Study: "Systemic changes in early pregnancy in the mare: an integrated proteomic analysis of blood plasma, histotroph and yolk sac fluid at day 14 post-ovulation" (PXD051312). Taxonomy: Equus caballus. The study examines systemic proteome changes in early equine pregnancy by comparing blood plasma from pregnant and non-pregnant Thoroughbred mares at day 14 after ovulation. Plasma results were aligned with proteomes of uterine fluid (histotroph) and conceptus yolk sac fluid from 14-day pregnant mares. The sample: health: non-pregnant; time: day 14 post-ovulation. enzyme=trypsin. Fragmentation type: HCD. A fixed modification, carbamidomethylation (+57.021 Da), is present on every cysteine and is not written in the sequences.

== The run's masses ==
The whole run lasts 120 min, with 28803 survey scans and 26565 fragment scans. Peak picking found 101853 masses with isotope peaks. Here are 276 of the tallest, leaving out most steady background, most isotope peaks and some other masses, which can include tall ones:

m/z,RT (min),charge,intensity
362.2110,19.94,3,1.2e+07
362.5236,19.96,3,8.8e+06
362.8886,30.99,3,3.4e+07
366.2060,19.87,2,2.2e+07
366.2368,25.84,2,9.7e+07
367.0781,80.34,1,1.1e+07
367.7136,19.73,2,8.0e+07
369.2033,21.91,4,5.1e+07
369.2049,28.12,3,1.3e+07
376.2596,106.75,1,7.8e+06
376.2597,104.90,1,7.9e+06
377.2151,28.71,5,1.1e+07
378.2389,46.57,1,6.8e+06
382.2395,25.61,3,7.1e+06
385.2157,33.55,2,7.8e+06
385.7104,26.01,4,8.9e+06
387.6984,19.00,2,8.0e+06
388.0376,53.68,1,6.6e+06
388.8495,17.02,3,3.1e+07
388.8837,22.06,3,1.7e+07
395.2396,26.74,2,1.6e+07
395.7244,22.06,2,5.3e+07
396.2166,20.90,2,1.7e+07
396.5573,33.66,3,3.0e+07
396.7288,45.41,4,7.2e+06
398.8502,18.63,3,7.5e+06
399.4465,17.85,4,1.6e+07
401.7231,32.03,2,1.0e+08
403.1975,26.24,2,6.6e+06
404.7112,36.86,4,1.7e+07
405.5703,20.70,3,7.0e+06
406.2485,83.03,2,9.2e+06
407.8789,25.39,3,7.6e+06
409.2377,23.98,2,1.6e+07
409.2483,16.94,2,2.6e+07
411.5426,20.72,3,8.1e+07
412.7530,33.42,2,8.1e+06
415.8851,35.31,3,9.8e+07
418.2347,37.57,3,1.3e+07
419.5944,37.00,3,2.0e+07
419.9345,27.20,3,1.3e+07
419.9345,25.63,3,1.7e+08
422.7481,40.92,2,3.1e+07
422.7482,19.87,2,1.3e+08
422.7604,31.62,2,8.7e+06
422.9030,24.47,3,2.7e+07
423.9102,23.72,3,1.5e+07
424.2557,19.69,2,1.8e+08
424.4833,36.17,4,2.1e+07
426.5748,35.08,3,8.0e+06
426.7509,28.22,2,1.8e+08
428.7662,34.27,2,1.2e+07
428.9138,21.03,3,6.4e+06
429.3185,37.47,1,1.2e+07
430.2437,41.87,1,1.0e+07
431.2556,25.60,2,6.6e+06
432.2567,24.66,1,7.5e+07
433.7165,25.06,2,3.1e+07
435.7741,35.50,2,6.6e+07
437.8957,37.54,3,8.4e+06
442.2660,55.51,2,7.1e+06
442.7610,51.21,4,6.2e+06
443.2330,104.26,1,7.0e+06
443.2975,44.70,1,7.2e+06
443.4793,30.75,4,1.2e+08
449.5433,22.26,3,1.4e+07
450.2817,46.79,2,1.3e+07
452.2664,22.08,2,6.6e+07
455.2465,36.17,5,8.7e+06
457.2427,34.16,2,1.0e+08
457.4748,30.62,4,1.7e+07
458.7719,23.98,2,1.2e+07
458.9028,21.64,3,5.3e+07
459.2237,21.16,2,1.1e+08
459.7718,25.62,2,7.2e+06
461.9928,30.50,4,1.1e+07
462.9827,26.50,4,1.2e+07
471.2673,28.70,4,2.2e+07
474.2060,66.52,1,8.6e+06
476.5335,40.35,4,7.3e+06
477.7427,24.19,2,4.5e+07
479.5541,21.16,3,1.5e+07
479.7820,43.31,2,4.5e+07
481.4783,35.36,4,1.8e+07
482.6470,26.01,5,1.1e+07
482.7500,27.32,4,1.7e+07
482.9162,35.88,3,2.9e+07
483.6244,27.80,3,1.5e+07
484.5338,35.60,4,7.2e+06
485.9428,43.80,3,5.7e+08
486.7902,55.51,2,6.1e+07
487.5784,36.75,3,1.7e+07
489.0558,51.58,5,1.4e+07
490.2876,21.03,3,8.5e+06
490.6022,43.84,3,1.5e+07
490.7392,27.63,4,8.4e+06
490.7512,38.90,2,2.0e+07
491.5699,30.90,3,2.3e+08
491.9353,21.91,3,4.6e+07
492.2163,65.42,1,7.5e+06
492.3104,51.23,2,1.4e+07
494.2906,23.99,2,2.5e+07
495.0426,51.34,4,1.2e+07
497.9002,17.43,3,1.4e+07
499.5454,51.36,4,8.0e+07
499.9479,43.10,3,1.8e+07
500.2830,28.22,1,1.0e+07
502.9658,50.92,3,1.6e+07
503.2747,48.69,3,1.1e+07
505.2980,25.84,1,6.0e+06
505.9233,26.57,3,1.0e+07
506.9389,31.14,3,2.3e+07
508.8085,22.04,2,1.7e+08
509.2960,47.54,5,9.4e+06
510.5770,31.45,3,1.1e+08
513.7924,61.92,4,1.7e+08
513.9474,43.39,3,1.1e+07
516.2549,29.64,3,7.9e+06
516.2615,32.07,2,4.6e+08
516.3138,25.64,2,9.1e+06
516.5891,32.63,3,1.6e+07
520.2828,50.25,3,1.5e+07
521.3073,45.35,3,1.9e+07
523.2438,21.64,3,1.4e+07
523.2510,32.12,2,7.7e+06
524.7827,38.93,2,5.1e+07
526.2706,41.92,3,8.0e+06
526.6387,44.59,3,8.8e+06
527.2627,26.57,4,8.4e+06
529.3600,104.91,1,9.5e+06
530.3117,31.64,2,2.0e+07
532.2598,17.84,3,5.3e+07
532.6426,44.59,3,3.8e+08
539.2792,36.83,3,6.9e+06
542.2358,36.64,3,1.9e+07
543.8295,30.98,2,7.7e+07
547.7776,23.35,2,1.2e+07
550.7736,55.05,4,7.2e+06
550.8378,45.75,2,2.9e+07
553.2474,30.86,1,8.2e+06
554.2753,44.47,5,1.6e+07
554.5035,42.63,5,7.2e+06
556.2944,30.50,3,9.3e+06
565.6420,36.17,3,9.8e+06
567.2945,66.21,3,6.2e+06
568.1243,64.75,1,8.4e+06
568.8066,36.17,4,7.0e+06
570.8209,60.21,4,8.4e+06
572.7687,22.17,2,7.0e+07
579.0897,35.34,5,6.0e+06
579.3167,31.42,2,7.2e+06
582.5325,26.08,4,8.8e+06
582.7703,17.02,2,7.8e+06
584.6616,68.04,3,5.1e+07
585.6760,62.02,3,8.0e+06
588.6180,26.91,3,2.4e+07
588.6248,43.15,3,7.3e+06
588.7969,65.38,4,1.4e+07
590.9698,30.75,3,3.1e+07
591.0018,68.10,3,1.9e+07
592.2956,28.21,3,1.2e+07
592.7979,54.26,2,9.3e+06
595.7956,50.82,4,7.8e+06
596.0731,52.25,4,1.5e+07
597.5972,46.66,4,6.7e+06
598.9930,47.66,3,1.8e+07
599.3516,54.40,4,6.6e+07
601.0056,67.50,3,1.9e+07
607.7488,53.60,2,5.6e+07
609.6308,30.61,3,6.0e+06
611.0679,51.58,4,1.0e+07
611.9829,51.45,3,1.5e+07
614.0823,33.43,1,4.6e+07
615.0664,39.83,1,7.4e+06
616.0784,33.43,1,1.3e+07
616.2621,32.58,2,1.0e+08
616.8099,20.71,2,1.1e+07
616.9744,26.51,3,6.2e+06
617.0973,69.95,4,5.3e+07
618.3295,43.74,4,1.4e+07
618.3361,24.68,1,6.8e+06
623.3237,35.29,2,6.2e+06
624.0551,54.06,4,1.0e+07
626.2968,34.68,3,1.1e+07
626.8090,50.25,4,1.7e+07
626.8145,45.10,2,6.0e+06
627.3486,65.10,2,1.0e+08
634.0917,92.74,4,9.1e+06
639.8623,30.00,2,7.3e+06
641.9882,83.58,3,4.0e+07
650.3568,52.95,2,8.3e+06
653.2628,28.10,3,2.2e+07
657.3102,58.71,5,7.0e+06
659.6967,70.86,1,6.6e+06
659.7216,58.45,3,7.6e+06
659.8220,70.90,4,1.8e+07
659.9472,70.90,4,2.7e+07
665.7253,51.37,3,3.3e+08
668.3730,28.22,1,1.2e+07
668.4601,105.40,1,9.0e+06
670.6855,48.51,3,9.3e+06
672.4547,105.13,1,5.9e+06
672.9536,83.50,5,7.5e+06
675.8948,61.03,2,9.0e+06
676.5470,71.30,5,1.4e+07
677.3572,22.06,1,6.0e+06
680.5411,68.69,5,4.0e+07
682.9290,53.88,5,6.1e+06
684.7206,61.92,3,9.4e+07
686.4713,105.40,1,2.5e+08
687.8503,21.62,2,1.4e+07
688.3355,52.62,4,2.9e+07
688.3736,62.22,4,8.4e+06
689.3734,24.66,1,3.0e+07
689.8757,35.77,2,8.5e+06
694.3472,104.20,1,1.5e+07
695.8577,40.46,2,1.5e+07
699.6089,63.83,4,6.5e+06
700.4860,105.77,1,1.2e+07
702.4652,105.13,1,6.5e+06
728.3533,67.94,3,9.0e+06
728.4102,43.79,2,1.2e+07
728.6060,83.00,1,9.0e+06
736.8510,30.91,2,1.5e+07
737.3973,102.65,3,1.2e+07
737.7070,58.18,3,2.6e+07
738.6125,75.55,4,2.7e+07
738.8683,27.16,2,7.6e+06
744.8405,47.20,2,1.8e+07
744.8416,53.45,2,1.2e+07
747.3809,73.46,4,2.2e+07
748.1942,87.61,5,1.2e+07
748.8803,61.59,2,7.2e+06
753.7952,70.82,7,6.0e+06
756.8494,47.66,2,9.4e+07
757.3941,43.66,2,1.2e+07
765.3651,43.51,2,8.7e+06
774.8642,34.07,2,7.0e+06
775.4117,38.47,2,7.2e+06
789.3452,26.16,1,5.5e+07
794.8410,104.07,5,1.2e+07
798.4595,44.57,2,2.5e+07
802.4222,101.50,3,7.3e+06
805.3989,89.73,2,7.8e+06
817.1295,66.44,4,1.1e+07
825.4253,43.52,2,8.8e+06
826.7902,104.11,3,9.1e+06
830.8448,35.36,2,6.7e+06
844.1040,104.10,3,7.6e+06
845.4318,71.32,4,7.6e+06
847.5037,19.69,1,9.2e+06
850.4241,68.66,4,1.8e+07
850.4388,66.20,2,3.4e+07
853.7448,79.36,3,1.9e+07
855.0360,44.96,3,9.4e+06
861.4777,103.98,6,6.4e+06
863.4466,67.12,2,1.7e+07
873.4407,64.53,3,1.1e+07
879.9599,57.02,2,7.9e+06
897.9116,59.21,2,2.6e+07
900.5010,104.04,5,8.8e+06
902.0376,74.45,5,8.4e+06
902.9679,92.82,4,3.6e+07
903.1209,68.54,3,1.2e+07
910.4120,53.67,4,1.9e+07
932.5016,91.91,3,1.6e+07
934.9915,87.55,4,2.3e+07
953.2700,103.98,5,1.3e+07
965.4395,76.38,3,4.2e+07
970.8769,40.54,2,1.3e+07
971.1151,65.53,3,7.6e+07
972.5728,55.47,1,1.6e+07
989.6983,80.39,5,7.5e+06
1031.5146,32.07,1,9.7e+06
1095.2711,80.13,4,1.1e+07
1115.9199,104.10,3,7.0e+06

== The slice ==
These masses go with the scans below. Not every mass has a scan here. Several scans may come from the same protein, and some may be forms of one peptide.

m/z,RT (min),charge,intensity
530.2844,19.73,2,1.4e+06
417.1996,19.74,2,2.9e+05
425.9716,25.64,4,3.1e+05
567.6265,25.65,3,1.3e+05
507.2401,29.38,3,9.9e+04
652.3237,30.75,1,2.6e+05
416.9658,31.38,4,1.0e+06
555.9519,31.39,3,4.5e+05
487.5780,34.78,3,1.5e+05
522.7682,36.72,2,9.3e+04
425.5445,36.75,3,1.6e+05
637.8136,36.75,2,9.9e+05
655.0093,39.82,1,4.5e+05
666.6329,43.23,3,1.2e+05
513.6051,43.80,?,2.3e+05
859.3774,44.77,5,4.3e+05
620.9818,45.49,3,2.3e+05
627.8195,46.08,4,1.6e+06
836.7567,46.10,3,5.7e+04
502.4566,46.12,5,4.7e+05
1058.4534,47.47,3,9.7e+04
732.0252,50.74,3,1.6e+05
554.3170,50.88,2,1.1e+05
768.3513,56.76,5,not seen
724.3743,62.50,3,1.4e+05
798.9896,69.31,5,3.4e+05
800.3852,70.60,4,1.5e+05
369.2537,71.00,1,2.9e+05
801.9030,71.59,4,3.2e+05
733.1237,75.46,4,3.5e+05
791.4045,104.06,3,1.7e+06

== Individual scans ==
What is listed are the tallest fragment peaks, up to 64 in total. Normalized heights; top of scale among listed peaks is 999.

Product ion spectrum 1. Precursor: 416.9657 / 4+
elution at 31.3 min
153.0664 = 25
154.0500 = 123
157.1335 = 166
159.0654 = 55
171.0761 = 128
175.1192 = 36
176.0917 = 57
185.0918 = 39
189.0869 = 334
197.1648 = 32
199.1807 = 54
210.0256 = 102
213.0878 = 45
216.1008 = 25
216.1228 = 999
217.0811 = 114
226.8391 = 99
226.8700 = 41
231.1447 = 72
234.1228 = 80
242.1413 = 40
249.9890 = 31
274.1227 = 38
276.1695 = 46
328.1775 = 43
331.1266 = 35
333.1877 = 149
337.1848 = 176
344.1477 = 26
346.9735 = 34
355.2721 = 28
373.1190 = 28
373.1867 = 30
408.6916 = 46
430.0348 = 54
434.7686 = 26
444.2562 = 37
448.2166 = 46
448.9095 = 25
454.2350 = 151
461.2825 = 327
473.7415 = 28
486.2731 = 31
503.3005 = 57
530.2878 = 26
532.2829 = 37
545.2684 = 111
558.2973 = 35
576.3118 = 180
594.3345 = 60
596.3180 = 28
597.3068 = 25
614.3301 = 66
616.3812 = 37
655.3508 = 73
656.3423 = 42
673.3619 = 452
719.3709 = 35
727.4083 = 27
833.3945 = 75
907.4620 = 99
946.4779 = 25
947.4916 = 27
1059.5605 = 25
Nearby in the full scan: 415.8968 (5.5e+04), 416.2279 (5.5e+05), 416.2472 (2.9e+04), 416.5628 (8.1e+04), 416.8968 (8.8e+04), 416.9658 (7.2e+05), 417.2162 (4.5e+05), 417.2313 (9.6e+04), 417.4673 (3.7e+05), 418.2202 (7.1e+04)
Candidates:
* SENFKLLCPDGTRK, probability 99%
Protein: Serotransferrin (TF, P27425)
Fragment annotation:
  461.2825 y4
  231.1447 y4++
  576.3118 y5
  673.3619 y6
  337.1848 y6++
  833.3945 y7
  946.4779 y8
  473.7415 y8++
  1059.5605 y9
  530.2878 y9++
  594.3345 y10++
  217.0811 b2
  331.1266 b3
  719.3709 b6
  545.2684 b9++
  444.2562 y4-NH3
  558.2973 y5-H2O
  655.3508 y6-H2O
  656.3423 y6-NH3
  328.1775 y6-H2O++
  408.6916 y7-NH3++
  189.0869 a2
  185.0918 internal PD-CO
  213.0878 internal PD
  274.1227 internal LC
  276.1695 internal FK
  355.2721 internal KLL
  373.1190 internal CPD
  503.3005 internal NFKL

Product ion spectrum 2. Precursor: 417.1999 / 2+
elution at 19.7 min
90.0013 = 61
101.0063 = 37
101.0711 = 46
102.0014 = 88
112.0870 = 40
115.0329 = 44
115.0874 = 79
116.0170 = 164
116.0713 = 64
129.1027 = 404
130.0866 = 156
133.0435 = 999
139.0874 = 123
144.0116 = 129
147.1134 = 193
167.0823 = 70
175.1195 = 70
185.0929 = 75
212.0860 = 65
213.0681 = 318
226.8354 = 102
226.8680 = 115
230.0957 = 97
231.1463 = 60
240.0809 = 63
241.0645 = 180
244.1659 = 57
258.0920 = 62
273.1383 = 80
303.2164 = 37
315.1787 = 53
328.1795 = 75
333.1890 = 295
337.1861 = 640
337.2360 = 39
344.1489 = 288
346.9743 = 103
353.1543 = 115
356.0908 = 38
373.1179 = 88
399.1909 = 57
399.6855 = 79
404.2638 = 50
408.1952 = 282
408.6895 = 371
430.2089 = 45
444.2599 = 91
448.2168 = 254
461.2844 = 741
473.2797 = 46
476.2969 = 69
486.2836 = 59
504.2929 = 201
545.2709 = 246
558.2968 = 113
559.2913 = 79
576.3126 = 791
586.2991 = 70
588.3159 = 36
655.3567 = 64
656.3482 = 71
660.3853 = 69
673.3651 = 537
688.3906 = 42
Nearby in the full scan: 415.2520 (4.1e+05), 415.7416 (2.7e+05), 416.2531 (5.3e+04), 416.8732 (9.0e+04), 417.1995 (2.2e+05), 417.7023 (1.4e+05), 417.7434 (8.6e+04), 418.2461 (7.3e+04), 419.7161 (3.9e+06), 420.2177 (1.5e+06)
Compared with scan 1, this peptide measures about 831.45 Da lighter. The peaks in common include scan 1's y4, y4++, y5, y6 and y6++.
Candidates:
* CPDGTRK, probability 99%
Protein: Serotransferrin (TF, P27425)
Fragment annotation:
  147.1134 y1
  303.2164 y2
  404.2638 y3
  461.2844 y4
  231.1463 y4++
  576.3126 y5
  673.3651 y6
  337.1861 y6++
  258.0920 b2
  373.1179 b3
  344.1489 b6++
  129.1027 y1-H2O
  130.0866 y1-NH3
  444.2599 y4-NH3
  558.2968 y5-H2O
  559.2913 y5-NH3
  655.3567 y6-H2O
  328.1795 y6-H2O++
  240.0809 b2-H2O
  133.0435 a1
  230.0957 a2
  408.1952 precursor-H2O++
  408.6895 precursor-NH3++
  315.1787 internal GTR
  430.2089 internal DGTR
  112.0870 immonium R-NH3

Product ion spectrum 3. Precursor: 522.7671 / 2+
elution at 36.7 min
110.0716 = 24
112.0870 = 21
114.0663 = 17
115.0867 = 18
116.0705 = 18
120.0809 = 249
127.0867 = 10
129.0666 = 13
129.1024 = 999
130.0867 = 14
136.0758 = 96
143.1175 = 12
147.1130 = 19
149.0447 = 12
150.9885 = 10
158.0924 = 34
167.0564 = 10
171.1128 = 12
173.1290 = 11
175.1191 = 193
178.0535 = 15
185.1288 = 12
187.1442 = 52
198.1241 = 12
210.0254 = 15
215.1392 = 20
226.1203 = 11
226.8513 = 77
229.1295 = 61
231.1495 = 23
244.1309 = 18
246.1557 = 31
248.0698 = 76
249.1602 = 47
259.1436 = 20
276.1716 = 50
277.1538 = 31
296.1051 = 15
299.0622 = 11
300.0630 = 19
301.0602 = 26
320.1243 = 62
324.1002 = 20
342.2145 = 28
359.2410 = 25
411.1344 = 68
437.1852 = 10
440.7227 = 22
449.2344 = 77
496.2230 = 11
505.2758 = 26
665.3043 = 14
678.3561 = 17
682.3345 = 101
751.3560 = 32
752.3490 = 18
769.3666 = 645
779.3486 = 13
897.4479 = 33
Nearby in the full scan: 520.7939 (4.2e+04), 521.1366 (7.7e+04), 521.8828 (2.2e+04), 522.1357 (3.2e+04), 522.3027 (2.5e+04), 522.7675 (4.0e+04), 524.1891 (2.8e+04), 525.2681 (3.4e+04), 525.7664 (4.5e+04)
Candidates:
* FKSCYLAR, probability 99%
Protein: Serotransferrin (TF, P27425)
Fragment annotation:
  175.1191 y1
  246.1557 y2
  359.2410 y3
  682.3345 y5
  769.3666 y6
  449.2344 y7++
  276.1716 b2
  158.0924 y1-NH3
  229.1295 y2-NH3
  342.2145 y3-NH3
  505.2758 y4-NH3
  665.3043 y5-NH3
  751.3560 y6-H2O
  440.7227 y7-NH3++
  259.1436 b2-NH3
  185.1288 internal LA
  248.0698 internal SC
  249.1602 internal YL-CO
  277.1538 internal YL
  296.1051 internal CY-CO
  324.1002 internal CY
  411.1344 internal SCY
  437.1852 internal CYL
  112.0870 immonium R-NH3
  120.0809 immonium F
  136.0758 immonium Y

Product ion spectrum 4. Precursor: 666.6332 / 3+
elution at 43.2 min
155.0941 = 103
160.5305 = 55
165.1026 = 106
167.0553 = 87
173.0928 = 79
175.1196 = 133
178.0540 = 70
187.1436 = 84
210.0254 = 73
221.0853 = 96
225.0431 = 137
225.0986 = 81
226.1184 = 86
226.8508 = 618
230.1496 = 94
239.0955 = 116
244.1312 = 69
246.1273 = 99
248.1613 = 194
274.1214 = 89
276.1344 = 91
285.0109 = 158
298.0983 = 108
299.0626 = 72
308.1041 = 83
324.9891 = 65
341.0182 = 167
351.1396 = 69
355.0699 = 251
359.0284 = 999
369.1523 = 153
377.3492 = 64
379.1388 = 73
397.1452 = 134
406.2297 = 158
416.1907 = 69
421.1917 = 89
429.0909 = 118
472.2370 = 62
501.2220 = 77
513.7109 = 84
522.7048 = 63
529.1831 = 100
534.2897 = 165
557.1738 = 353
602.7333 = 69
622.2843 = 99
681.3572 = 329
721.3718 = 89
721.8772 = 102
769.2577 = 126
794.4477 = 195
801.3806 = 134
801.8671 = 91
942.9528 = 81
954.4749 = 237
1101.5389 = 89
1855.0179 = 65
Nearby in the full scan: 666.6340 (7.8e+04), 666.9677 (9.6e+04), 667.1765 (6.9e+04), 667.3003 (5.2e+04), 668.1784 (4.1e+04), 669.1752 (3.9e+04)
Candidates:
* N[Deamidated]GSHCPDKFCLFQSATK, probability 95%
Protein: Serotransferrin (TF, P27425)
Fragment annotation:
  248.1613 y2
  406.2297 y4
  534.2897 y5
  681.3572 y6
  794.4477 y7
  954.4749 y8
  1101.5389 y9
  721.3718 y12++
  801.3806 y13++
  397.1452 b4
  557.1738 b5
  769.2577 b7
  522.7048 b9++
  602.7333 b10++
  230.1496 y2-H2O
  379.1388 b4-H2O
  513.7109 b9-H2O++
  369.1523 a4
  529.1831 a5
  421.1917 internal FCL
  721.8772 y12++ 13C

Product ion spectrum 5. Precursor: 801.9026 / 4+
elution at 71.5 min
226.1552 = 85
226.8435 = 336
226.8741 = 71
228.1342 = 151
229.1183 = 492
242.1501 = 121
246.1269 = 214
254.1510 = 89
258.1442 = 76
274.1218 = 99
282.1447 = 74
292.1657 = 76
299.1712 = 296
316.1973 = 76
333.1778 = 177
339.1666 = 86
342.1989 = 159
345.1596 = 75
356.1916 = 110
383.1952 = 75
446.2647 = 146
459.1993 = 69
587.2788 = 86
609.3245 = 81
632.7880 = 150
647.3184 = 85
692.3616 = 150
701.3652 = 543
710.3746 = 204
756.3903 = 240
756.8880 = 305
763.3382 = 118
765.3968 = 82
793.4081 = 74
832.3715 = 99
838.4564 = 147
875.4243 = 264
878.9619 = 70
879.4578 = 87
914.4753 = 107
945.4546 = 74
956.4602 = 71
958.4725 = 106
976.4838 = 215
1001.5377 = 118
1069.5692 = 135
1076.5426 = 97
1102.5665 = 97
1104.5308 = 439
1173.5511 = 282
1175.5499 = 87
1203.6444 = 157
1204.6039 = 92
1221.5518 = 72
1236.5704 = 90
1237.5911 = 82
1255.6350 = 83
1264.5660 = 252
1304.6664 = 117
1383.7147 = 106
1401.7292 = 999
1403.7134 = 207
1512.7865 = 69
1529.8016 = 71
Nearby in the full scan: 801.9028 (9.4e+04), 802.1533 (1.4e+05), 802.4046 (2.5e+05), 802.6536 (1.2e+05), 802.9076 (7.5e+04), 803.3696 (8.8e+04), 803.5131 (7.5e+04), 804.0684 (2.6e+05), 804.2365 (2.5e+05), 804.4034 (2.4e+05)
Candidates:
* DLLFRDDTQCLANLQPTTTYKTYLGEK, probability 99%
Protein: Serotransferrin (TF, P27425)
Fragment annotation:
  333.1778 y3
  446.2647 y4
  609.3245 y5
  710.3746 y6
  838.4564 y7
  1001.5377 y8
  1102.5665 y9
  1203.6444 y10
  1304.6664 y11
  1401.7292 y12
  701.3652 y12++
  1529.8016 y13
  765.3968 y13++
  878.9619 y15++
  914.4753 y16++
  229.1183 b2
  342.1989 b3
  875.4243 b7
  976.4838 b8
  1104.5308 b9
  1264.5660 b10
  632.7880 b10++
  258.1442 y2-H2O
  692.3616 y6-H2O
  1383.7147 y12-H2O
  1512.7865 y13-NH3
  756.3903 y13-H2O++
  756.8880 y13-NH3++
  958.4725 b8-H2O
  1175.5499 b20-NH3++
  1076.5426 a9
  1236.5704 a10
  228.1342 internal NL
  242.1501 internal LQ
  246.1269 internal CL-CO
  274.1218 internal CL
  292.1657 internal YK
  299.1712 internal LAN
  345.1596 internal CLA
  356.1916 internal NLQ
  459.1993 internal CLAN
  879.4578 y15++ 13C

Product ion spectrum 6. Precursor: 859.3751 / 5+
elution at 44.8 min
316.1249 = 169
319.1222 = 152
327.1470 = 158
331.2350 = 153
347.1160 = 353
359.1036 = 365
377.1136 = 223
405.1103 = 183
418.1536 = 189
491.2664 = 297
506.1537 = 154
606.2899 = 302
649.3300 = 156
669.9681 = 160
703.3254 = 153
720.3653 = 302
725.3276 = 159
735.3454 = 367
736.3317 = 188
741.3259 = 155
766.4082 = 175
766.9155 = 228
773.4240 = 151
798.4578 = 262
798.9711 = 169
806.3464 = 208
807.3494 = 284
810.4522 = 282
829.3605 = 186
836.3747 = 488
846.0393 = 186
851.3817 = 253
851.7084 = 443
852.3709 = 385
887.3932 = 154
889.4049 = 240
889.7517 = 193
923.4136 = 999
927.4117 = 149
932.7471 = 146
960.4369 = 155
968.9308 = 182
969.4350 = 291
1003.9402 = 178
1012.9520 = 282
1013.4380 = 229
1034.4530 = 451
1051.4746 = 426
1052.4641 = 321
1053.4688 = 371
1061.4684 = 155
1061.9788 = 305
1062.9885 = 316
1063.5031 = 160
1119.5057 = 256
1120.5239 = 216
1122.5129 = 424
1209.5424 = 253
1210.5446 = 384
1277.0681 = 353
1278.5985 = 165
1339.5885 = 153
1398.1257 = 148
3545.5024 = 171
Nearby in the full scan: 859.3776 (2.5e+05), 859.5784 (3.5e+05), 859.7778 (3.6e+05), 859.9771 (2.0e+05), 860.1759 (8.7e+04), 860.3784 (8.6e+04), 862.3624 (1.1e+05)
Candidates:
* WCAIGHHEKVKCDEWSVNSGGN[Deamidated]IECESAQSTEDCIAK, probability 55%
* WCAIGHHEKVKCDEWSVN[Deamidated]SGGNIECESAQSTEDCIAK, probability 30%
* something else, probability 15%
Protein: Serotransferrin (TF, P27425)
Fragment annotation for the first candidate:
  331.2350 y3
  491.2664 y4
  606.2899 y5
  735.3454 y6
  836.3747 y7
  923.4136 y8
  1051.4746 y9
  1122.5129 y10
  1209.5424 y11
  347.1160 b2
  418.1536 b3
  725.3276 b6
  1119.5057 b9
  968.9308 b15++
  1061.9788 b17++
  1277.0681 b22++
  851.7084 b22+++
  889.4049 b23+++
  1398.1257 b24++
  1034.4530 y9-NH3
  960.4369 b15-NH3++
  1003.9402 b16-NH3++
  1053.4688 b17-NH3++
  1210.5446 b21-H2O++
  319.1222 a2
  316.1249 internal NSGG
  359.1036 internal CES-H2O
  377.1136 internal CES
  405.1103 internal CDE
  506.1537 internal ECES
  969.4350 b15++ 13C

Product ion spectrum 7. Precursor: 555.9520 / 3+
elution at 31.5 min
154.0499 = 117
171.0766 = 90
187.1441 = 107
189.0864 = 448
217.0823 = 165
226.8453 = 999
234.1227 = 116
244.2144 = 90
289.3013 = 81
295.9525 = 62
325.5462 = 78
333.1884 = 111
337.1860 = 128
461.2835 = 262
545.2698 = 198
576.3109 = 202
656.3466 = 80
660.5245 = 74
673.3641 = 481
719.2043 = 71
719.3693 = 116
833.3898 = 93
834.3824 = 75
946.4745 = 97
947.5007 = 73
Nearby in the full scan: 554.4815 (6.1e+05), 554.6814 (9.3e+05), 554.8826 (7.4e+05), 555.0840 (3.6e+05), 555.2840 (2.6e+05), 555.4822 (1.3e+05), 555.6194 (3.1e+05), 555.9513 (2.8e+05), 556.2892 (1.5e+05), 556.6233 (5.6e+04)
Candidates:
* SENFKLLCPDGTRK picked at isotope +1, probability 90%
Protein: Serotransferrin (TF, P27425)
Fragment annotation:
  461.2835 y4
  576.3109 y5
  673.3641 y6
  337.1860 y6++
  833.3898 y7
  946.4745 y8
  217.0823 b2
  719.3693 b6
  545.2698 b9++
  189.0864 a2

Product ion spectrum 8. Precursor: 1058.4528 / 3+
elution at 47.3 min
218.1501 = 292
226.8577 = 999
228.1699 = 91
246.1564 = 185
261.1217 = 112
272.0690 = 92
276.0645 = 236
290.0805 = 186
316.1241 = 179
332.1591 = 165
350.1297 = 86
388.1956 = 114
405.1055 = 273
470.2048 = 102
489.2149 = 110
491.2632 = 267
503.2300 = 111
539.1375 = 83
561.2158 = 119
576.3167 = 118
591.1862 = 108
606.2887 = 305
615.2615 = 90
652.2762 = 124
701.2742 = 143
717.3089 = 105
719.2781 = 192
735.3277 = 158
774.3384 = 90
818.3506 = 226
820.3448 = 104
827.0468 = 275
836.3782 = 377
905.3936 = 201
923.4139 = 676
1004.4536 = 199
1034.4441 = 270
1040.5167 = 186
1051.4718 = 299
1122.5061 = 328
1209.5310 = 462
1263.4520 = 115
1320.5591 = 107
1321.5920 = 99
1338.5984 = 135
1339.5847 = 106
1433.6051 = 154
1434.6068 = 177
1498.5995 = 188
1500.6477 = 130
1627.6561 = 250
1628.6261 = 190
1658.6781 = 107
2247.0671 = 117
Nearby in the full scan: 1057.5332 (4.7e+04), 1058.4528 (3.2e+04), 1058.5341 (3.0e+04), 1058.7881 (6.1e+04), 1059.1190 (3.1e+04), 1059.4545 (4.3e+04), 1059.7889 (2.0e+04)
Candidates:
* VKCDEWSVNSGGNIECESAQSTEDCIAK, probability 99%
Protein: Serotransferrin (TF, P27425)
Fragment annotation:
  218.1501 y2
  491.2632 y4
  606.2887 y5
  735.3277 y6
  836.3782 y7
  923.4139 y8
  1051.4718 y9
  1122.5061 y10
  1209.5310 y11
  1338.5984 y12
  1498.5995 y13
  1627.6561 y14
  228.1699 b2
  388.1956 b3
  503.2300 b4
  818.3506 b6
  905.3936 b7
  1004.4536 b8
  1433.6051 b13
  717.3089 b13++
  1034.4441 y9-NH3
  1320.5591 y12-H2O
  272.0690 internal EC-H2O
  276.0645 internal CD
  290.0805 internal EC
  316.1241 internal NSGG
  405.1055 internal CDE
  591.1862 internal CDEW
  1434.6068 b13 13C

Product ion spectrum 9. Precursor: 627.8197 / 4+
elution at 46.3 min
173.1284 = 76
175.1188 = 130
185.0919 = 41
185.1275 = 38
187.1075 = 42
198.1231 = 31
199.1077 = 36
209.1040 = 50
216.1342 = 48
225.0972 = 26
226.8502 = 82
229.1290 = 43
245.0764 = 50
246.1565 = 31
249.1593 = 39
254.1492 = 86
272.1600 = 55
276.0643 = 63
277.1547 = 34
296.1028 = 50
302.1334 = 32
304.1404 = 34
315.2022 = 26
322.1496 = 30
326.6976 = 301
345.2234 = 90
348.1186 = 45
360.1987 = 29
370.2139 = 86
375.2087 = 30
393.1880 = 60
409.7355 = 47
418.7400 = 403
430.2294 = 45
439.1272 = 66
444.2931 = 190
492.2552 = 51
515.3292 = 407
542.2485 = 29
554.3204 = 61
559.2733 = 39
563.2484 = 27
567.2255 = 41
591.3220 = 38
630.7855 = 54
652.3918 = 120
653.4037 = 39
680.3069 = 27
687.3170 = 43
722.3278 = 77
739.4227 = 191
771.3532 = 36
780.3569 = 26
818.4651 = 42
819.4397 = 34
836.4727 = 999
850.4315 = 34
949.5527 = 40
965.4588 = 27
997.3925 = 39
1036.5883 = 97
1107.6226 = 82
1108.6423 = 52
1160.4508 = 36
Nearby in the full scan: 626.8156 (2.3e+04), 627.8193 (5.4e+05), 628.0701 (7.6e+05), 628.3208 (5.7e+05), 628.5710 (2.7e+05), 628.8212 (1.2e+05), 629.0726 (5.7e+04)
Candidates:
* KSVDEYKDCYLASIPSHAVVAR, probability 99%
Protein: Serotransferrin (TF, P27425)
Fragment annotation:
  175.1188 y1
  246.1565 y2
  345.2234 y3
  444.2931 y4
  515.3292 y5
  652.3918 y6
  326.6976 y6++
  739.4227 y7
  370.2139 y7++
  836.4727 y8
  418.7400 y8++
  949.5527 y9
  1036.5883 y10
  1107.6226 y11
  554.3204 y11++
  216.1342 b2
  315.2022 b3
  430.2294 b4
  559.2733 b5
  722.3278 b6
  850.4315 b7
  965.4588 b8
  563.2484 b9++
  780.3569 b13++
  229.1290 y2-NH3
  818.4651 y8-H2O
  819.4397 y8-NH3
  409.7355 y8-H2O++
  198.1231 b2-H2O
  199.1077 b2-NH3
  542.2485 b5-NH3
  771.3532 b13-H2O++
  185.0919 internal PS
  185.1275 internal LA
  187.1075 internal SV
  209.1040 internal HA
  225.0972 internal SH
  245.0764 internal DE
  249.1593 internal YL-CO
  254.1492 internal LAS-H2O
  272.1600 internal LAS
  276.0643 internal DC
  277.1547 internal YL
  302.1334 internal SVD
  304.1404 internal PSH-H2O
  322.1496 internal PSH
  393.1880 internal PSHA
  439.1272 internal DCY
  492.2552 internal PSHAV
  567.2255 internal YKDC
  591.3220 internal PSHAVV

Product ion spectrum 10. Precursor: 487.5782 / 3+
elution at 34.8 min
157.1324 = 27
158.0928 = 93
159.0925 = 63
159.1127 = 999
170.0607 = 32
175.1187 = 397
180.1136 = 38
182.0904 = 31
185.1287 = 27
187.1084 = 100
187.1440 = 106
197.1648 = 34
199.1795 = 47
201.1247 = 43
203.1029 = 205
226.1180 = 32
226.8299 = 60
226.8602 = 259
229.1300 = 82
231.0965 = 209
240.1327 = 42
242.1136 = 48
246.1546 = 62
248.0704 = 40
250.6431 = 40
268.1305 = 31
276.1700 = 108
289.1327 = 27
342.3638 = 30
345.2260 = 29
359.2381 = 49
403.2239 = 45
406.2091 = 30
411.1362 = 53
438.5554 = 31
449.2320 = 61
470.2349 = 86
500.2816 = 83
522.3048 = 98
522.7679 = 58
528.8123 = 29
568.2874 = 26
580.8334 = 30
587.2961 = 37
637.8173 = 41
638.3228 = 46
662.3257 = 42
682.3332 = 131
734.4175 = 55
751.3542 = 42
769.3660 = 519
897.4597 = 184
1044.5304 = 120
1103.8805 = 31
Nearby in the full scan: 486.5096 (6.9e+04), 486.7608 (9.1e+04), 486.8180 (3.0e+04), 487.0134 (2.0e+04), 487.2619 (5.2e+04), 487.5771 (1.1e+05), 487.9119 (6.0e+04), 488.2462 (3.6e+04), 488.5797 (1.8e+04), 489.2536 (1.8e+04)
Relative to scan 3, this peptide measures about 416.19 Da heavier. Shared peaks include that scan's y1, y2, y3, y5, y6 and y7++.
Candidates:
* SVTEFKSCYLAR, probability 99%
Protein: Serotransferrin (TF, P27425)
Fragment annotation:
  175.1187 y1
  246.1546 y2
  359.2381 y3
  522.3048 y4
  682.3332 y5
  769.3660 y6
  897.4597 y7
  449.2320 y7++
  1044.5304 y8
  522.7679 y8++
  587.2961 y9++
  637.8173 y10++
  187.1084 b2
  158.0928 y1-NH3
  229.1300 y2-NH3
  751.3542 y6-H2O
  159.1127 a2
  157.1324 internal LA-CO
  185.1287 internal LA
  201.1247 internal VT
  203.1029 internal TE-CO
  231.0965 internal TE
  248.0704 internal SC
  276.1700 internal FK
  411.1362 internal SCY
  638.3228 y10++ 13C

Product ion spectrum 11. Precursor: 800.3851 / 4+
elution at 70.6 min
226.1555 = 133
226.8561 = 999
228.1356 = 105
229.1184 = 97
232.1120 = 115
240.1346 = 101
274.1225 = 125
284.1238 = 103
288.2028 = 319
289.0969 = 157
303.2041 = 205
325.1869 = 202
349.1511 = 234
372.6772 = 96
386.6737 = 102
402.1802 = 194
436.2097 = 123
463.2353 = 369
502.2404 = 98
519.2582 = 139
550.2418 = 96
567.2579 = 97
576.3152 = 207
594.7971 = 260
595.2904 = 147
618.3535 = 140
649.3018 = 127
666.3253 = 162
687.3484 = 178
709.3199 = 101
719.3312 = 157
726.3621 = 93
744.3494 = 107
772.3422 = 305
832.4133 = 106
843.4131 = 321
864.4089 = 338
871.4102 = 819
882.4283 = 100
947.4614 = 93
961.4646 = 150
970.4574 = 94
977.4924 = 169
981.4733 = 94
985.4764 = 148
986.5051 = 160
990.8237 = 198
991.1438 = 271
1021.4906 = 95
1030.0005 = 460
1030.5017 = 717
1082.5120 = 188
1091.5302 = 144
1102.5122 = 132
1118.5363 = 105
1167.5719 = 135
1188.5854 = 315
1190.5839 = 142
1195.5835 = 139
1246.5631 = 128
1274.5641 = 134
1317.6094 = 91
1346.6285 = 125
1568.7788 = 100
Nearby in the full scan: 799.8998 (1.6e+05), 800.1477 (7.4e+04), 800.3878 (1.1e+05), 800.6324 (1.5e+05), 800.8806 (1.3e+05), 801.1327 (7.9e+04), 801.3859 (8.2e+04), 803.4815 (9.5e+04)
Candidates:
* AVSNFFAGSCVPCADRTAVPNLCQLCVGK, probability 90%
Protein: Serotransferrin (TF, P27425)
Fragment annotation:
  303.2041 y3
  463.2353 y4
  576.3152 y5
  864.4089 y7
  977.4924 y8
  1091.5302 y9
  1188.5854 y10
  594.7971 y10++
  981.4733 y17++
  1030.0005 y18++
  519.2582 b5
  666.3253 b6
  687.3484 y6-NH3
  1021.4906 y18-NH3++
  240.1346 b3-H2O
  649.3018 b6-NH3
  1102.5122 b21-H2O++
  325.1869 internal PNL
  349.1511 internal SNF
  402.1802 internal LCQ
  726.3621 internal PNLCQL
  1030.5017 y18++ 13C

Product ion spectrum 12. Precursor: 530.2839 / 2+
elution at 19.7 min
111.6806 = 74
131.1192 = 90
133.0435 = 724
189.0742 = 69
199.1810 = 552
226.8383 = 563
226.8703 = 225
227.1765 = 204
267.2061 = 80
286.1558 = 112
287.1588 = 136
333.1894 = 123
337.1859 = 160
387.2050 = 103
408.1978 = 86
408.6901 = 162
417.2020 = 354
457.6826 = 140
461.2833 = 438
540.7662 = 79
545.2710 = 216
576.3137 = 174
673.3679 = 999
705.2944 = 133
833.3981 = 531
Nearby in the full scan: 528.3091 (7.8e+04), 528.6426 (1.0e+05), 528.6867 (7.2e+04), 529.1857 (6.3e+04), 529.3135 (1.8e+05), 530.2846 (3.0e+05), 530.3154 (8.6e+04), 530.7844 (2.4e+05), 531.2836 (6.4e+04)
Compared with scan 2, the neutral mass is about 226.17 Da heavier. The two peak together, so the shorter may have broken off the longer in the ion source. The peaks in common include scan 2's y4, y5, y6 and y6++.
Candidates:
* LLCPDGTRK, probability 98%
Protein: Serotransferrin (TF, P27425)
Fragment annotation:
  461.2833 y4
  576.3137 y5
  673.3679 y6
  337.1859 y6++
  833.3981 y7
  417.2020 y7++
  227.1765 b2
  387.2050 b3
  408.1978 y7-H2O++
  408.6901 y7-NH3++
  199.1810 a2
  133.0435 immonium C(cam)

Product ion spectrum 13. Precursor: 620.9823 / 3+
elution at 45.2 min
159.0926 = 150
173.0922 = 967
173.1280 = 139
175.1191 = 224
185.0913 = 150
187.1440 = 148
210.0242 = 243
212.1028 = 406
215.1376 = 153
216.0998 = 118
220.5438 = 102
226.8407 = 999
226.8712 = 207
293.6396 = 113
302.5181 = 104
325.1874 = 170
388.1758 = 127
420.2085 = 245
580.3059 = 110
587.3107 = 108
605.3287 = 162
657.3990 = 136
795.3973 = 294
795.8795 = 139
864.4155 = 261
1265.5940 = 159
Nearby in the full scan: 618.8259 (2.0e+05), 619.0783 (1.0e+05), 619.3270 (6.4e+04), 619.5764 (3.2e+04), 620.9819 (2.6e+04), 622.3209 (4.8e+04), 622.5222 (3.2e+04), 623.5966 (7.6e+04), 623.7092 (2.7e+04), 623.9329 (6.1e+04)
Candidates:
* TAVPNLCQLCVGKGTDK, probability 90%
Protein: Serotransferrin (TF, P27425)
Fragment annotation:
  420.2085 y4
  605.3287 y6
  864.4155 y8
  1265.5940 y11
  795.3973 y14++
  173.0922 b2
  587.3107 y6-H2O
  325.1874 internal PNL

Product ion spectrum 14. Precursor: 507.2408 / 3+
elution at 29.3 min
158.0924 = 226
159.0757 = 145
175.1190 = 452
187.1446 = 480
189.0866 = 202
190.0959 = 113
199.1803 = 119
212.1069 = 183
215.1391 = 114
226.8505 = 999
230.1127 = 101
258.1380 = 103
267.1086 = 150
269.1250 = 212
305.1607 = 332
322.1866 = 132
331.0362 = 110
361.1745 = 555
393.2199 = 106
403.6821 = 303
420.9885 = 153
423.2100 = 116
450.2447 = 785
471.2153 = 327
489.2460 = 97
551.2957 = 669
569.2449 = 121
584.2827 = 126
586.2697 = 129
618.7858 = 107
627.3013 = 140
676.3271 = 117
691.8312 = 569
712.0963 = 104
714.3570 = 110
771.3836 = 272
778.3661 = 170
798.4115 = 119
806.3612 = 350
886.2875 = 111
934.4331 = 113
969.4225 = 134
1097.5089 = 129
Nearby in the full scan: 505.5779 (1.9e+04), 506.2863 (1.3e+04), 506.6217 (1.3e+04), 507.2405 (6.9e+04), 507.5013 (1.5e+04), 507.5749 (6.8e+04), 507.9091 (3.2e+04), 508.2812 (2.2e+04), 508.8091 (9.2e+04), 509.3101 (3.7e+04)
Candidates:
* HERYYGYTGAFR, probability 99%
Protein: Serotransferrin (TF, P27425)
Fragment annotation:
  175.1190 y1
  322.1866 y2
  393.2199 y3
  450.2447 y4
  551.2957 y5
  714.3570 y6
  771.3836 y7
  934.4331 y8
  1097.5089 y9
  627.3013 y10++
  691.8312 y11++
  267.1086 b2
  423.2100 b3
  212.1069 b3++
  586.2697 b4
  806.3612 b6
  403.6821 b6++
  969.4225 b7
  158.0924 y1-NH3
  305.1607 y2-NH3
  618.7858 y10-NH3++
  569.2449 b4-NH3
  778.3661 a6
  159.0757 internal TG
  230.1127 internal TGA

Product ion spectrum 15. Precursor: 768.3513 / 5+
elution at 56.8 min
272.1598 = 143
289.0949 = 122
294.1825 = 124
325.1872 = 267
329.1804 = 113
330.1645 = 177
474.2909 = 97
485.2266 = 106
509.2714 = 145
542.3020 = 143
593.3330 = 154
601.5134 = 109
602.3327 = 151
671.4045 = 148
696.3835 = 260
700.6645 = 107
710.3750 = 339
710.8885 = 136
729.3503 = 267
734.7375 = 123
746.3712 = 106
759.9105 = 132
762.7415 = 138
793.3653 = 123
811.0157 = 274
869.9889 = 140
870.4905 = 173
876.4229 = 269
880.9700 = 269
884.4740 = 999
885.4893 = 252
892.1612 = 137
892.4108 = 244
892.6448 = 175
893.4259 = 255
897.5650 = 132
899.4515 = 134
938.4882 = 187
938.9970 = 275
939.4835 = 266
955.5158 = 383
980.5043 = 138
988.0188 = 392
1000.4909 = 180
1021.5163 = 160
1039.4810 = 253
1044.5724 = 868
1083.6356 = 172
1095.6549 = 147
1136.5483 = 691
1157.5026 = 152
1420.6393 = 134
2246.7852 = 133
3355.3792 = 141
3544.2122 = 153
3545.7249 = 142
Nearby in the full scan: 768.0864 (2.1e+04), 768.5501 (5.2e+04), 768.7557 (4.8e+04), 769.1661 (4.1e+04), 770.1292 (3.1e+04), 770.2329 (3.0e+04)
Candidates:
* TAVPNLCQLCVGKGTDKCACSNHEPYFGYSGAFK picked at isotope +1, probability 50%
* something else, probability 50%
Protein: Serotransferrin (TF, P27425), if the peptide is right
Fragment annotation:
  294.1825 y2
  509.2714 y5
  729.3503 y7
  876.4229 y8
  1039.4810 y9
  1136.5483 y10
  1420.6393 y25++
  272.1598 b3
  793.3653 y14-H2O++
  980.5043 b9-NH3

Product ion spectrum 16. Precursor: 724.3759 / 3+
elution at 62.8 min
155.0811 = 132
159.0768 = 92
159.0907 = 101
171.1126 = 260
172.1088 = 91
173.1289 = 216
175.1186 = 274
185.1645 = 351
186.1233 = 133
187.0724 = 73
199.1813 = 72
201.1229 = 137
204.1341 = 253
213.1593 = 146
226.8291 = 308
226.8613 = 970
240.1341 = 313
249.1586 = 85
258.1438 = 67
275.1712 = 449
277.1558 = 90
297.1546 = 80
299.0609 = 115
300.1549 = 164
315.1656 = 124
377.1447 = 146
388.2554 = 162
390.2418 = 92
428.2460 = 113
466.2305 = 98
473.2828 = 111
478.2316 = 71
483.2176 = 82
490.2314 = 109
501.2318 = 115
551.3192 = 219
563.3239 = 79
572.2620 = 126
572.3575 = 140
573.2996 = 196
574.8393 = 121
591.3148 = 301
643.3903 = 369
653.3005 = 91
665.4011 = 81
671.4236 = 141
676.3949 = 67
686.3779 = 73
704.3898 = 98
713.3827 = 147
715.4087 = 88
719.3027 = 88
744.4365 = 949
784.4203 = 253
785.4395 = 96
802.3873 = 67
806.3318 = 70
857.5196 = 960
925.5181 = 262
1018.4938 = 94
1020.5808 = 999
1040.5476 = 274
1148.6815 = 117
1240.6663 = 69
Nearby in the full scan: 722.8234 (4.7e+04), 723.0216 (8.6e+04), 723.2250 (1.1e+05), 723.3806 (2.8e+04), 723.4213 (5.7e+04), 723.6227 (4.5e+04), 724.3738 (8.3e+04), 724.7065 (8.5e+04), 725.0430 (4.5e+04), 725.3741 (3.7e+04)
Candidates:
* IVKGEADAM[Oxidation]SLDGGFIYIAGK, probability 99%
Protein: Serotransferrin (TF, P27425)
Fragment annotation:
  204.1341 y2
  275.1712 y3
  388.2554 y4
  551.3192 y5
  925.5181 y9
  1040.5476 y10
  1240.6663 y12
  213.1593 b2
  713.3827 b7
  784.4203 b8
  466.2305 b9++
  1018.4938 b10
  186.1233 y2-H2O
  258.1438 y3-NH3
  501.2318 b10-NH3++
  802.3873 b16-NH3++
  185.1645 a2
  297.1546 internal KGE-H2O
  315.1656 internal KGE
  377.1447 internal DGGF
  390.2418 internal IYI

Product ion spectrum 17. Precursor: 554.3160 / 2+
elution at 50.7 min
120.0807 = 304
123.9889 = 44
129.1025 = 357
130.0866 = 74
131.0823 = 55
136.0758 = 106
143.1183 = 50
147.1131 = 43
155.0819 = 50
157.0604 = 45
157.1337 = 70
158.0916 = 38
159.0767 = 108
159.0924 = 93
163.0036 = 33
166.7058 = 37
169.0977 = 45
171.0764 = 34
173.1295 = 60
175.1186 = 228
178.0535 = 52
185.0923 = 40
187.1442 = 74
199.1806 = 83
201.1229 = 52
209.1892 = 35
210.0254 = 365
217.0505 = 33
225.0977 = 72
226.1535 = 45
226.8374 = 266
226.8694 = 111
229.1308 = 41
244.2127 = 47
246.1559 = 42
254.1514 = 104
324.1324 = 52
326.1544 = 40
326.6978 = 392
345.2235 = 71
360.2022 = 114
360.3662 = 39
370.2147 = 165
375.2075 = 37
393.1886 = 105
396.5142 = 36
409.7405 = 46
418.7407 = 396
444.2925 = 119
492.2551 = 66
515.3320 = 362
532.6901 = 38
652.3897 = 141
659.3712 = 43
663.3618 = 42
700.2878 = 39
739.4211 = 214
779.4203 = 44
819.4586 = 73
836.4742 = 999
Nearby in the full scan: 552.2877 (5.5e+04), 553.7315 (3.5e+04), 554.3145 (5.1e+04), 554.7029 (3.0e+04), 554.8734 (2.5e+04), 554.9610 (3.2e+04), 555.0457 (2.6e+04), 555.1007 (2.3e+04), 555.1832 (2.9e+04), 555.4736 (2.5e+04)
Against scan 9, the neutral mass is about 1400.63 Da lighter. The peaks in common include that scan's y4, y5, y6, y6++, y7, y7++, y8 and y8++.
Candidates:
* ASIPSHAVVAR, probability 99%
Protein: Serotransferrin (TF, P27425)
Fragment annotation:
  175.1186 y1
  246.1559 y2
  345.2235 y3
  444.2925 y4
  515.3320 y5
  652.3897 y6
  326.6978 y6++
  739.4211 y7
  370.2147 y7++
  836.4742 y8
  418.7407 y8++
  159.0767 b2
  158.0916 y1-NH3
  229.1308 y2-NH3
  254.1514 b3-H2O
  131.0823 a2
  173.1295 internal SI-CO
  185.0923 internal PS
  201.1229 internal SI
  225.0977 internal SH
  393.1886 internal PSHA
  492.2551 internal PSHAV

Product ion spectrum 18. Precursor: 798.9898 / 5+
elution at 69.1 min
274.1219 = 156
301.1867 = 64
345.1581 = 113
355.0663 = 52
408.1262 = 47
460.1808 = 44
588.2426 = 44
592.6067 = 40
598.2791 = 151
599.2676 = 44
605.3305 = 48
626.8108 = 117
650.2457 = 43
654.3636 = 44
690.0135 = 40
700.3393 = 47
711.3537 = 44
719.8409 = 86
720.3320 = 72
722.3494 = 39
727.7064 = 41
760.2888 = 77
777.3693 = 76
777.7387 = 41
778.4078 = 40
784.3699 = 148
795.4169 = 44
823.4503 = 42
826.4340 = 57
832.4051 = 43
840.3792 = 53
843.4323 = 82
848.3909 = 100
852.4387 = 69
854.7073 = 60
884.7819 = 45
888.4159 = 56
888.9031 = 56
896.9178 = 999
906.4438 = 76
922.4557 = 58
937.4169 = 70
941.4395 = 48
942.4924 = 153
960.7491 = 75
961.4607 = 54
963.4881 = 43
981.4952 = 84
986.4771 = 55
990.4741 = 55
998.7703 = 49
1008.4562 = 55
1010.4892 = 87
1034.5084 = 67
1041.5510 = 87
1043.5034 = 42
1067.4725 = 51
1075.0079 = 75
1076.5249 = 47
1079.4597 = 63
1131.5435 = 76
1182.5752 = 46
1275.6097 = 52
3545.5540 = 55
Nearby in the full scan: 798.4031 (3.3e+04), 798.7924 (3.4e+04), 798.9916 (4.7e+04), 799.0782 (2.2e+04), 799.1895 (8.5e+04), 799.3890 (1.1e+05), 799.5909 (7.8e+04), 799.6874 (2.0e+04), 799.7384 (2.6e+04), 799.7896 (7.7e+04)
Candidates:
* CLADGAGDVAFVKHSTVLENLPQEADRDEYQLLCR picked at isotope +1, probability 90%
Protein: Serotransferrin (TF, P27425)
Fragment annotation:
  852.4387 y6
  981.4952 y7
  626.8108 y9++
  719.8409 y11++
  784.3699 y12++
  848.3909 y13++
  896.9178 y14++
  598.2791 y14+++
  1010.4892 y16++
  1075.0079 y17++
  1131.5435 y18++
  274.1219 b2
  345.1581 b3
  460.1808 b4
  588.2426 b6
  760.2888 b8
  963.4881 y7-H2O
  888.4159 y14-NH3++
  1034.5084 b20-NH3++

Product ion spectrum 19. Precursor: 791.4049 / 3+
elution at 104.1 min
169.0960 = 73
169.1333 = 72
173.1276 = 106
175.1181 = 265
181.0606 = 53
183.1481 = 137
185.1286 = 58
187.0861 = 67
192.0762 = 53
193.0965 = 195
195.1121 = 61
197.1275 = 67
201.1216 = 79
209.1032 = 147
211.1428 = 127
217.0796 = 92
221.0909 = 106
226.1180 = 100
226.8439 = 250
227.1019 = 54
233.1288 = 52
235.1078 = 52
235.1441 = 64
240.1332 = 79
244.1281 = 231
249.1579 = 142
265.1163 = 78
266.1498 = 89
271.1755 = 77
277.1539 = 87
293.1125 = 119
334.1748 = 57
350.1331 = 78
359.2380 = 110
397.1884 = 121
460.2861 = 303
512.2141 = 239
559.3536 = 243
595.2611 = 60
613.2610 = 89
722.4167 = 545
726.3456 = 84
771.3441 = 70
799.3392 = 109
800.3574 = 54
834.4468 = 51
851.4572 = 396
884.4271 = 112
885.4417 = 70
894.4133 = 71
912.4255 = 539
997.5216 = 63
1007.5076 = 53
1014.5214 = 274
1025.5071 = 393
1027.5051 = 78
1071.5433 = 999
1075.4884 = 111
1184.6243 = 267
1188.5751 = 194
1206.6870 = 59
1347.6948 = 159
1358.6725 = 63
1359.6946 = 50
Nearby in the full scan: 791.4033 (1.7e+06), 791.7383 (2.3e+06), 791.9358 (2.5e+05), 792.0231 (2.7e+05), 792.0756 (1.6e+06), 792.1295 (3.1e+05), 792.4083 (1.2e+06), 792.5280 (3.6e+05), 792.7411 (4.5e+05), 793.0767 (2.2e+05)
Candidates:
* IPPAMDTWLYLGYEYVTAIR, probability 99%
Protein: Serotransferrin (TF, P27425)
Fragment annotation:
  175.1181 y1
  359.2380 y3
  460.2861 y4
  559.3536 y5
  722.4167 y6
  851.4572 y7
  1014.5214 y8
  1071.5433 y9
  1184.6243 y10
  1347.6948 y11
  211.1428 b2
  726.3456 b7
  912.4255 b8
  1025.5071 b9
  1188.5751 b10
  1358.6725 b12
  271.1755 y2-NH3
  894.4133 b8-H2O
  183.1481 a2
  884.4271 a8
  169.0960 internal PA
  173.1276 internal VT-CO
  185.1286 internal AI
  193.0965 internal GY-CO
  195.1121 internal PP
  201.1216 internal VT
  217.0796 internal DT
  221.0909 internal GY
  249.1579 internal LY-CO
  265.1163 internal YE-CO
  266.1498 internal PPA
  277.1539 internal LY
  293.1125 internal YE
  334.1748 internal YLG
  350.1331 internal GYE
  397.1884 internal PPAM
  512.2141 internal PPAMD
  613.2610 internal PPAMDT

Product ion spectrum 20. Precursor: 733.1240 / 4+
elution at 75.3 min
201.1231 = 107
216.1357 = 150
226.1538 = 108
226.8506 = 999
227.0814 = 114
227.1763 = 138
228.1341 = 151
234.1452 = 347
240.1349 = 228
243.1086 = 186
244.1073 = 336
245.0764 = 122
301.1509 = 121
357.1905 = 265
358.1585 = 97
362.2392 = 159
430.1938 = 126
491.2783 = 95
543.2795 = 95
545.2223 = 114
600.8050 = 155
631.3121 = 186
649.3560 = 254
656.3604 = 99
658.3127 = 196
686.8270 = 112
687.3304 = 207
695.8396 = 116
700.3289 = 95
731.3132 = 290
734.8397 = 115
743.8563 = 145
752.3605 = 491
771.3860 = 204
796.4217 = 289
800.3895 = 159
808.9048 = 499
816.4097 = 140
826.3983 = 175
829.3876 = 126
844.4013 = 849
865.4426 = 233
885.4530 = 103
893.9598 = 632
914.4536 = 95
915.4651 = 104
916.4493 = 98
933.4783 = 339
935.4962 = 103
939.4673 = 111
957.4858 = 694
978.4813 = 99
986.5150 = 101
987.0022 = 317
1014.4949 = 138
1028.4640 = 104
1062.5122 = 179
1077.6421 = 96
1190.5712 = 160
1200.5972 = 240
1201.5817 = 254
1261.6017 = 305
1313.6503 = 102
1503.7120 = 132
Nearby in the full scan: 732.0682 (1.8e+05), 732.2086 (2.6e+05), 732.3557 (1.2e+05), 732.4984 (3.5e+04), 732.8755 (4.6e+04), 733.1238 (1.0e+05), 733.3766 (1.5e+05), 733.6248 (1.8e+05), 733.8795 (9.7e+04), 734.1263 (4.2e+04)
Candidates:
* SVDGKEDLIWGLLNQAQEHFGTEKSK, probability 99%
Protein: Serotransferrin (TF, P27425)
Fragment annotation:
  234.1452 y2
  362.2392 y3
  491.2783 y4
  649.3560 y6
  796.4217 y7
  933.4783 y8
  1062.5122 y9
  1190.5712 y10
  1261.6017 y11
  631.3121 y11++
  1503.7120 y13
  752.3605 y13++
  808.9048 y14++
  865.4426 y15++
  893.9598 y16++
  987.0022 y17++
  731.3132 b7
  844.4013 b8
  957.4858 b9
  1200.5972 b11
  600.8050 b11++
  1313.6503 b12
  216.1357 y2-H2O
  915.4651 y8-H2O
  916.4493 y8-NH3
  686.8270 y12-NH3++
  743.8563 y13-NH3++
  800.3895 y14-NH3++
  885.4530 y16-NH3++
  978.4813 y17-NH3++
  826.3983 b8-H2O
  939.4673 b9-H2O
  816.4097 a8
  227.1763 internal LI
  228.1341 internal LN
  243.1086 internal NQ
  244.1073 internal WG
  245.0764 internal ED
  301.1509 internal DGK
  357.1905 internal IWG
  358.1585 internal EDL
  430.1938 internal DGKE

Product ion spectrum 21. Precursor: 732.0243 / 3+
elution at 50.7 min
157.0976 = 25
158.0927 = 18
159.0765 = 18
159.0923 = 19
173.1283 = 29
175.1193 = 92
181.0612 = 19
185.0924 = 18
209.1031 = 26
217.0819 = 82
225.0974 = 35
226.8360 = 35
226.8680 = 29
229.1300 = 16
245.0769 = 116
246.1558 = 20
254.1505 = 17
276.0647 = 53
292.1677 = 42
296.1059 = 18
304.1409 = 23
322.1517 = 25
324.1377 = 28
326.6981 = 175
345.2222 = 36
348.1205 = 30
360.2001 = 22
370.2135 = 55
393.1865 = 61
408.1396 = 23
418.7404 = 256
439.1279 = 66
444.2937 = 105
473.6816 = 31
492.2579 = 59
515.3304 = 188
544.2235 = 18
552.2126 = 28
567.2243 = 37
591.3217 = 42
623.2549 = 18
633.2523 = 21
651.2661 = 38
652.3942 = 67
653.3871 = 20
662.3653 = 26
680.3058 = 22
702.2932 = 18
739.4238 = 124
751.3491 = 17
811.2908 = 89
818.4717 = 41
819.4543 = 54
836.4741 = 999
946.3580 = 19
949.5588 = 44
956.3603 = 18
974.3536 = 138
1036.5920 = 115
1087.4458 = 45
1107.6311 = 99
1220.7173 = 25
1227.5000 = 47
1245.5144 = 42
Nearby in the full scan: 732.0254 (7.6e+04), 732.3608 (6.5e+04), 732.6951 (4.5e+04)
Relative to scan 9, this peptide measures about 314.20 Da lighter. Shared peaks include scan 9's y6++, y7, y7++, y8, y8++, y9, y10 and y11. Moved by the same mass, divided by the ion's charge: that scan's b5 to 245.0769 (b2 here), b6 to 408.1396 (b3 here), b8 to 651.2661 (b5 here), b13++ to 623.2549 (b10++ here).
Candidates:
* DEYKDCYLASIPSHAVVAR, probability 99%
Protein: Serotransferrin (TF, P27425)
Fragment annotation:
  175.1193 y1
  246.1558 y2
  345.2222 y3
  444.2937 y4
  515.3304 y5
  652.3942 y6
  326.6981 y6++
  739.4238 y7
  370.2135 y7++
  836.4741 y8
  418.7404 y8++
  949.5588 y9
  1036.5920 y10
  1107.6311 y11
  1220.7173 y12
  245.0769 b2
  408.1396 b3
  651.2661 b5
  811.2908 b6
  974.3536 b7
  1087.4458 b8
  544.2235 b8++
  1245.5144 b10
  623.2549 b10++
  158.0927 y1-NH3
  229.1300 y2-NH3
  818.4717 y8-H2O
  819.4543 y8-NH3
  633.2523 b5-H2O
  1227.5000 b10-H2O
  217.0819 a2
  946.3580 a7
  157.0976 internal PS-CO
  159.0765 internal AS
  185.0924 internal PS
  209.1031 internal HA
  225.0974 internal SH
  276.0647 internal DC
  292.1677 internal YK
  304.1409 internal PSH-H2O
  322.1517 internal PSH
  393.1865 internal PSHA
  439.1279 internal DCY
  492.2579 internal PSHAV
  552.2126 internal DCYL
  567.2243 internal YKDC
  591.3217 internal PSHAVV

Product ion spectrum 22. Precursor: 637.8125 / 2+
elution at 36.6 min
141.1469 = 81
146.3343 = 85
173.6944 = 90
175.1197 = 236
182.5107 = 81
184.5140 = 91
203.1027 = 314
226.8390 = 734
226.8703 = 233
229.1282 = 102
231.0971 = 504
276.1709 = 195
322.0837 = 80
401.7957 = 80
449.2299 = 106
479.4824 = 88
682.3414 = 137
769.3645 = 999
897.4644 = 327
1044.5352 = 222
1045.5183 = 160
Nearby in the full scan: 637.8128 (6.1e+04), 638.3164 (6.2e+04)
Compared with scan 10, the neutral mass is about 186.10 Da lighter. The peaks in common include that scan's y1, y5, y6, y7, y7++ and y8.
Candidates:
* TEFKSCYLAR, probability 99%
Protein: Serotransferrin (TF, P27425)
Fragment annotation:
  175.1197 y1
  682.3414 y5
  769.3645 y6
  897.4644 y7
  449.2299 y7++
  1044.5352 y8
  231.0971 b2
  229.1282 y2-NH3
  203.1027 a2
  276.1709 internal FK

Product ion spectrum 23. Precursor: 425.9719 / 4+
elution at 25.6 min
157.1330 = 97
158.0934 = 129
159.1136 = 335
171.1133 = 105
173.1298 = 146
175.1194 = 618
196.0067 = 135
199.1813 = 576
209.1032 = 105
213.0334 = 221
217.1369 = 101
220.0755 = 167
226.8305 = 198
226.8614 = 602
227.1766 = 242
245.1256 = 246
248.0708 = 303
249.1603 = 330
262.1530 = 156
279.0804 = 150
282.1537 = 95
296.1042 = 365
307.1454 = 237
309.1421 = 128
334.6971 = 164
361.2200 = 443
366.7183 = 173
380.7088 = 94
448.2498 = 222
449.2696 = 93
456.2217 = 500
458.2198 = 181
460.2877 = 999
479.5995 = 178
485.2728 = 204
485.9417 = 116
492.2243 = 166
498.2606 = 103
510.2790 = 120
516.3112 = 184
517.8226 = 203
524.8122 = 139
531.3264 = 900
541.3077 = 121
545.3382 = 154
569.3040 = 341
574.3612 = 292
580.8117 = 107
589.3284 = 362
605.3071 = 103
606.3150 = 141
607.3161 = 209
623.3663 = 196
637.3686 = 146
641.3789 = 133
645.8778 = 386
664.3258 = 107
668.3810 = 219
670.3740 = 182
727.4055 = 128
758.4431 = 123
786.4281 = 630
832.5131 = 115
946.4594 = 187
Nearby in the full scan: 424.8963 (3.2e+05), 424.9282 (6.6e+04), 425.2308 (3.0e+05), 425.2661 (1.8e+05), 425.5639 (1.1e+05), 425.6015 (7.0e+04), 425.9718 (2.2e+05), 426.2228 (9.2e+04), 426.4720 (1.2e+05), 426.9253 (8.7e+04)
Candidates:
* SCYLARAPNHAVVSR, probability 99%
Protein: Serotransferrin (TF, P27425)
Fragment annotation:
  175.1194 y1
  262.1530 y2
  361.2200 y3
  460.2877 y4
  531.3264 y5
  668.3810 y6
  334.6971 y6++
  589.3284 y11++
  645.8778 y12++
  727.4055 y13++
  485.2728 y13+++
  248.0708 b2
  158.0934 y1-NH3
  245.1256 y2-NH3
  580.8117 y11-NH3++
  637.3686 y12-NH3++
  220.0755 a2

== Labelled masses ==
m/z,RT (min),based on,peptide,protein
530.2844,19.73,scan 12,LLCPDGTRK,TF
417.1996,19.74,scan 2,CPDGTRK,TF
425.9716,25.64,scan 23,SCYLARAPNHAVVSR,TF
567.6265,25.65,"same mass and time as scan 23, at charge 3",SCYLARAPNHAVVSR,TF
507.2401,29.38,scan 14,HERYYGYTGAFR,TF
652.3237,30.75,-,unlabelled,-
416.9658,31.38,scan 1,SENFKLLCPDGTRK,TF
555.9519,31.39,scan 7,SENFKLLCPDGTRK picked at isotope +1,TF
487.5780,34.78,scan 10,SVTEFKSCYLAR,TF
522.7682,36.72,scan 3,FKSCYLAR,TF
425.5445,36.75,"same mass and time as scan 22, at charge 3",TEFKSCYLAR,TF
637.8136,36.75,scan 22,TEFKSCYLAR,TF
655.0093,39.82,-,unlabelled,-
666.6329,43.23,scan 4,N[Deamidated]GSHCPDKFCLFQSATK,TF
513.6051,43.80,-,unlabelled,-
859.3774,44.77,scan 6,WCAIGHHEKVKCDEWSVNSGGN[Deamidated]IECESAQSTEDCIAK (uncertain),TF
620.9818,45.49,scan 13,TAVPNLCQLCVGKGTDK,TF
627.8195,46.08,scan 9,KSVDEYKDCYLASIPSHAVVAR,TF
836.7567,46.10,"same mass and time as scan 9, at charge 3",KSVDEYKDCYLASIPSHAVVAR,TF
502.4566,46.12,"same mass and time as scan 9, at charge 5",KSVDEYKDCYLASIPSHAVVAR,TF
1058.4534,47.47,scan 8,VKCDEWSVNSGGNIECESAQSTEDCIAK,TF
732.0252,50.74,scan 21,DEYKDCYLASIPSHAVVAR,TF
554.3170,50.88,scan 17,ASIPSHAVVAR,TF
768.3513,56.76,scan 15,TAVPNLCQLCVGKGTDKCACSNHEPYFGYSGAFK picked at isotope +1 (uncertain),"TF, if the peptide is right"
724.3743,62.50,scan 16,IVKGEADAM[Oxidation]SLDGGFIYIAGK,TF
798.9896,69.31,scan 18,CLADGAGDVAFVKHSTVLENLPQEADRDEYQLLCR picked at isotope +1,TF
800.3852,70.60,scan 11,AVSNFFAGSCVPCADRTAVPNLCQLCVGK,TF
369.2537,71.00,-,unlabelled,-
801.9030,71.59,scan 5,DLLFRDDTQCLANLQPTTTYKTYLGEK,TF
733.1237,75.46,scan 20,SVDGKEDLIWGLLNQAQEHFGTEKSK,TF
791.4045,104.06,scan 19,IPPAMDTWLYLGYEYVTAIR,TF

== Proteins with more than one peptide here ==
- Scans 1, 2, 3, 4, 5, 6, 7, 8, 9, 10, 11, 12, 13, 14, 16, 17, 18, 19, 20, 21, 22 and 23: 21 peptides of Serotransferrin (TF, P27425). These scans cover residues 165-197, 215-249, 254-301, 326-345, 365-422, 538-549, 583-617 and 638-681 of its 706 residues. Scan 15 may belong here too.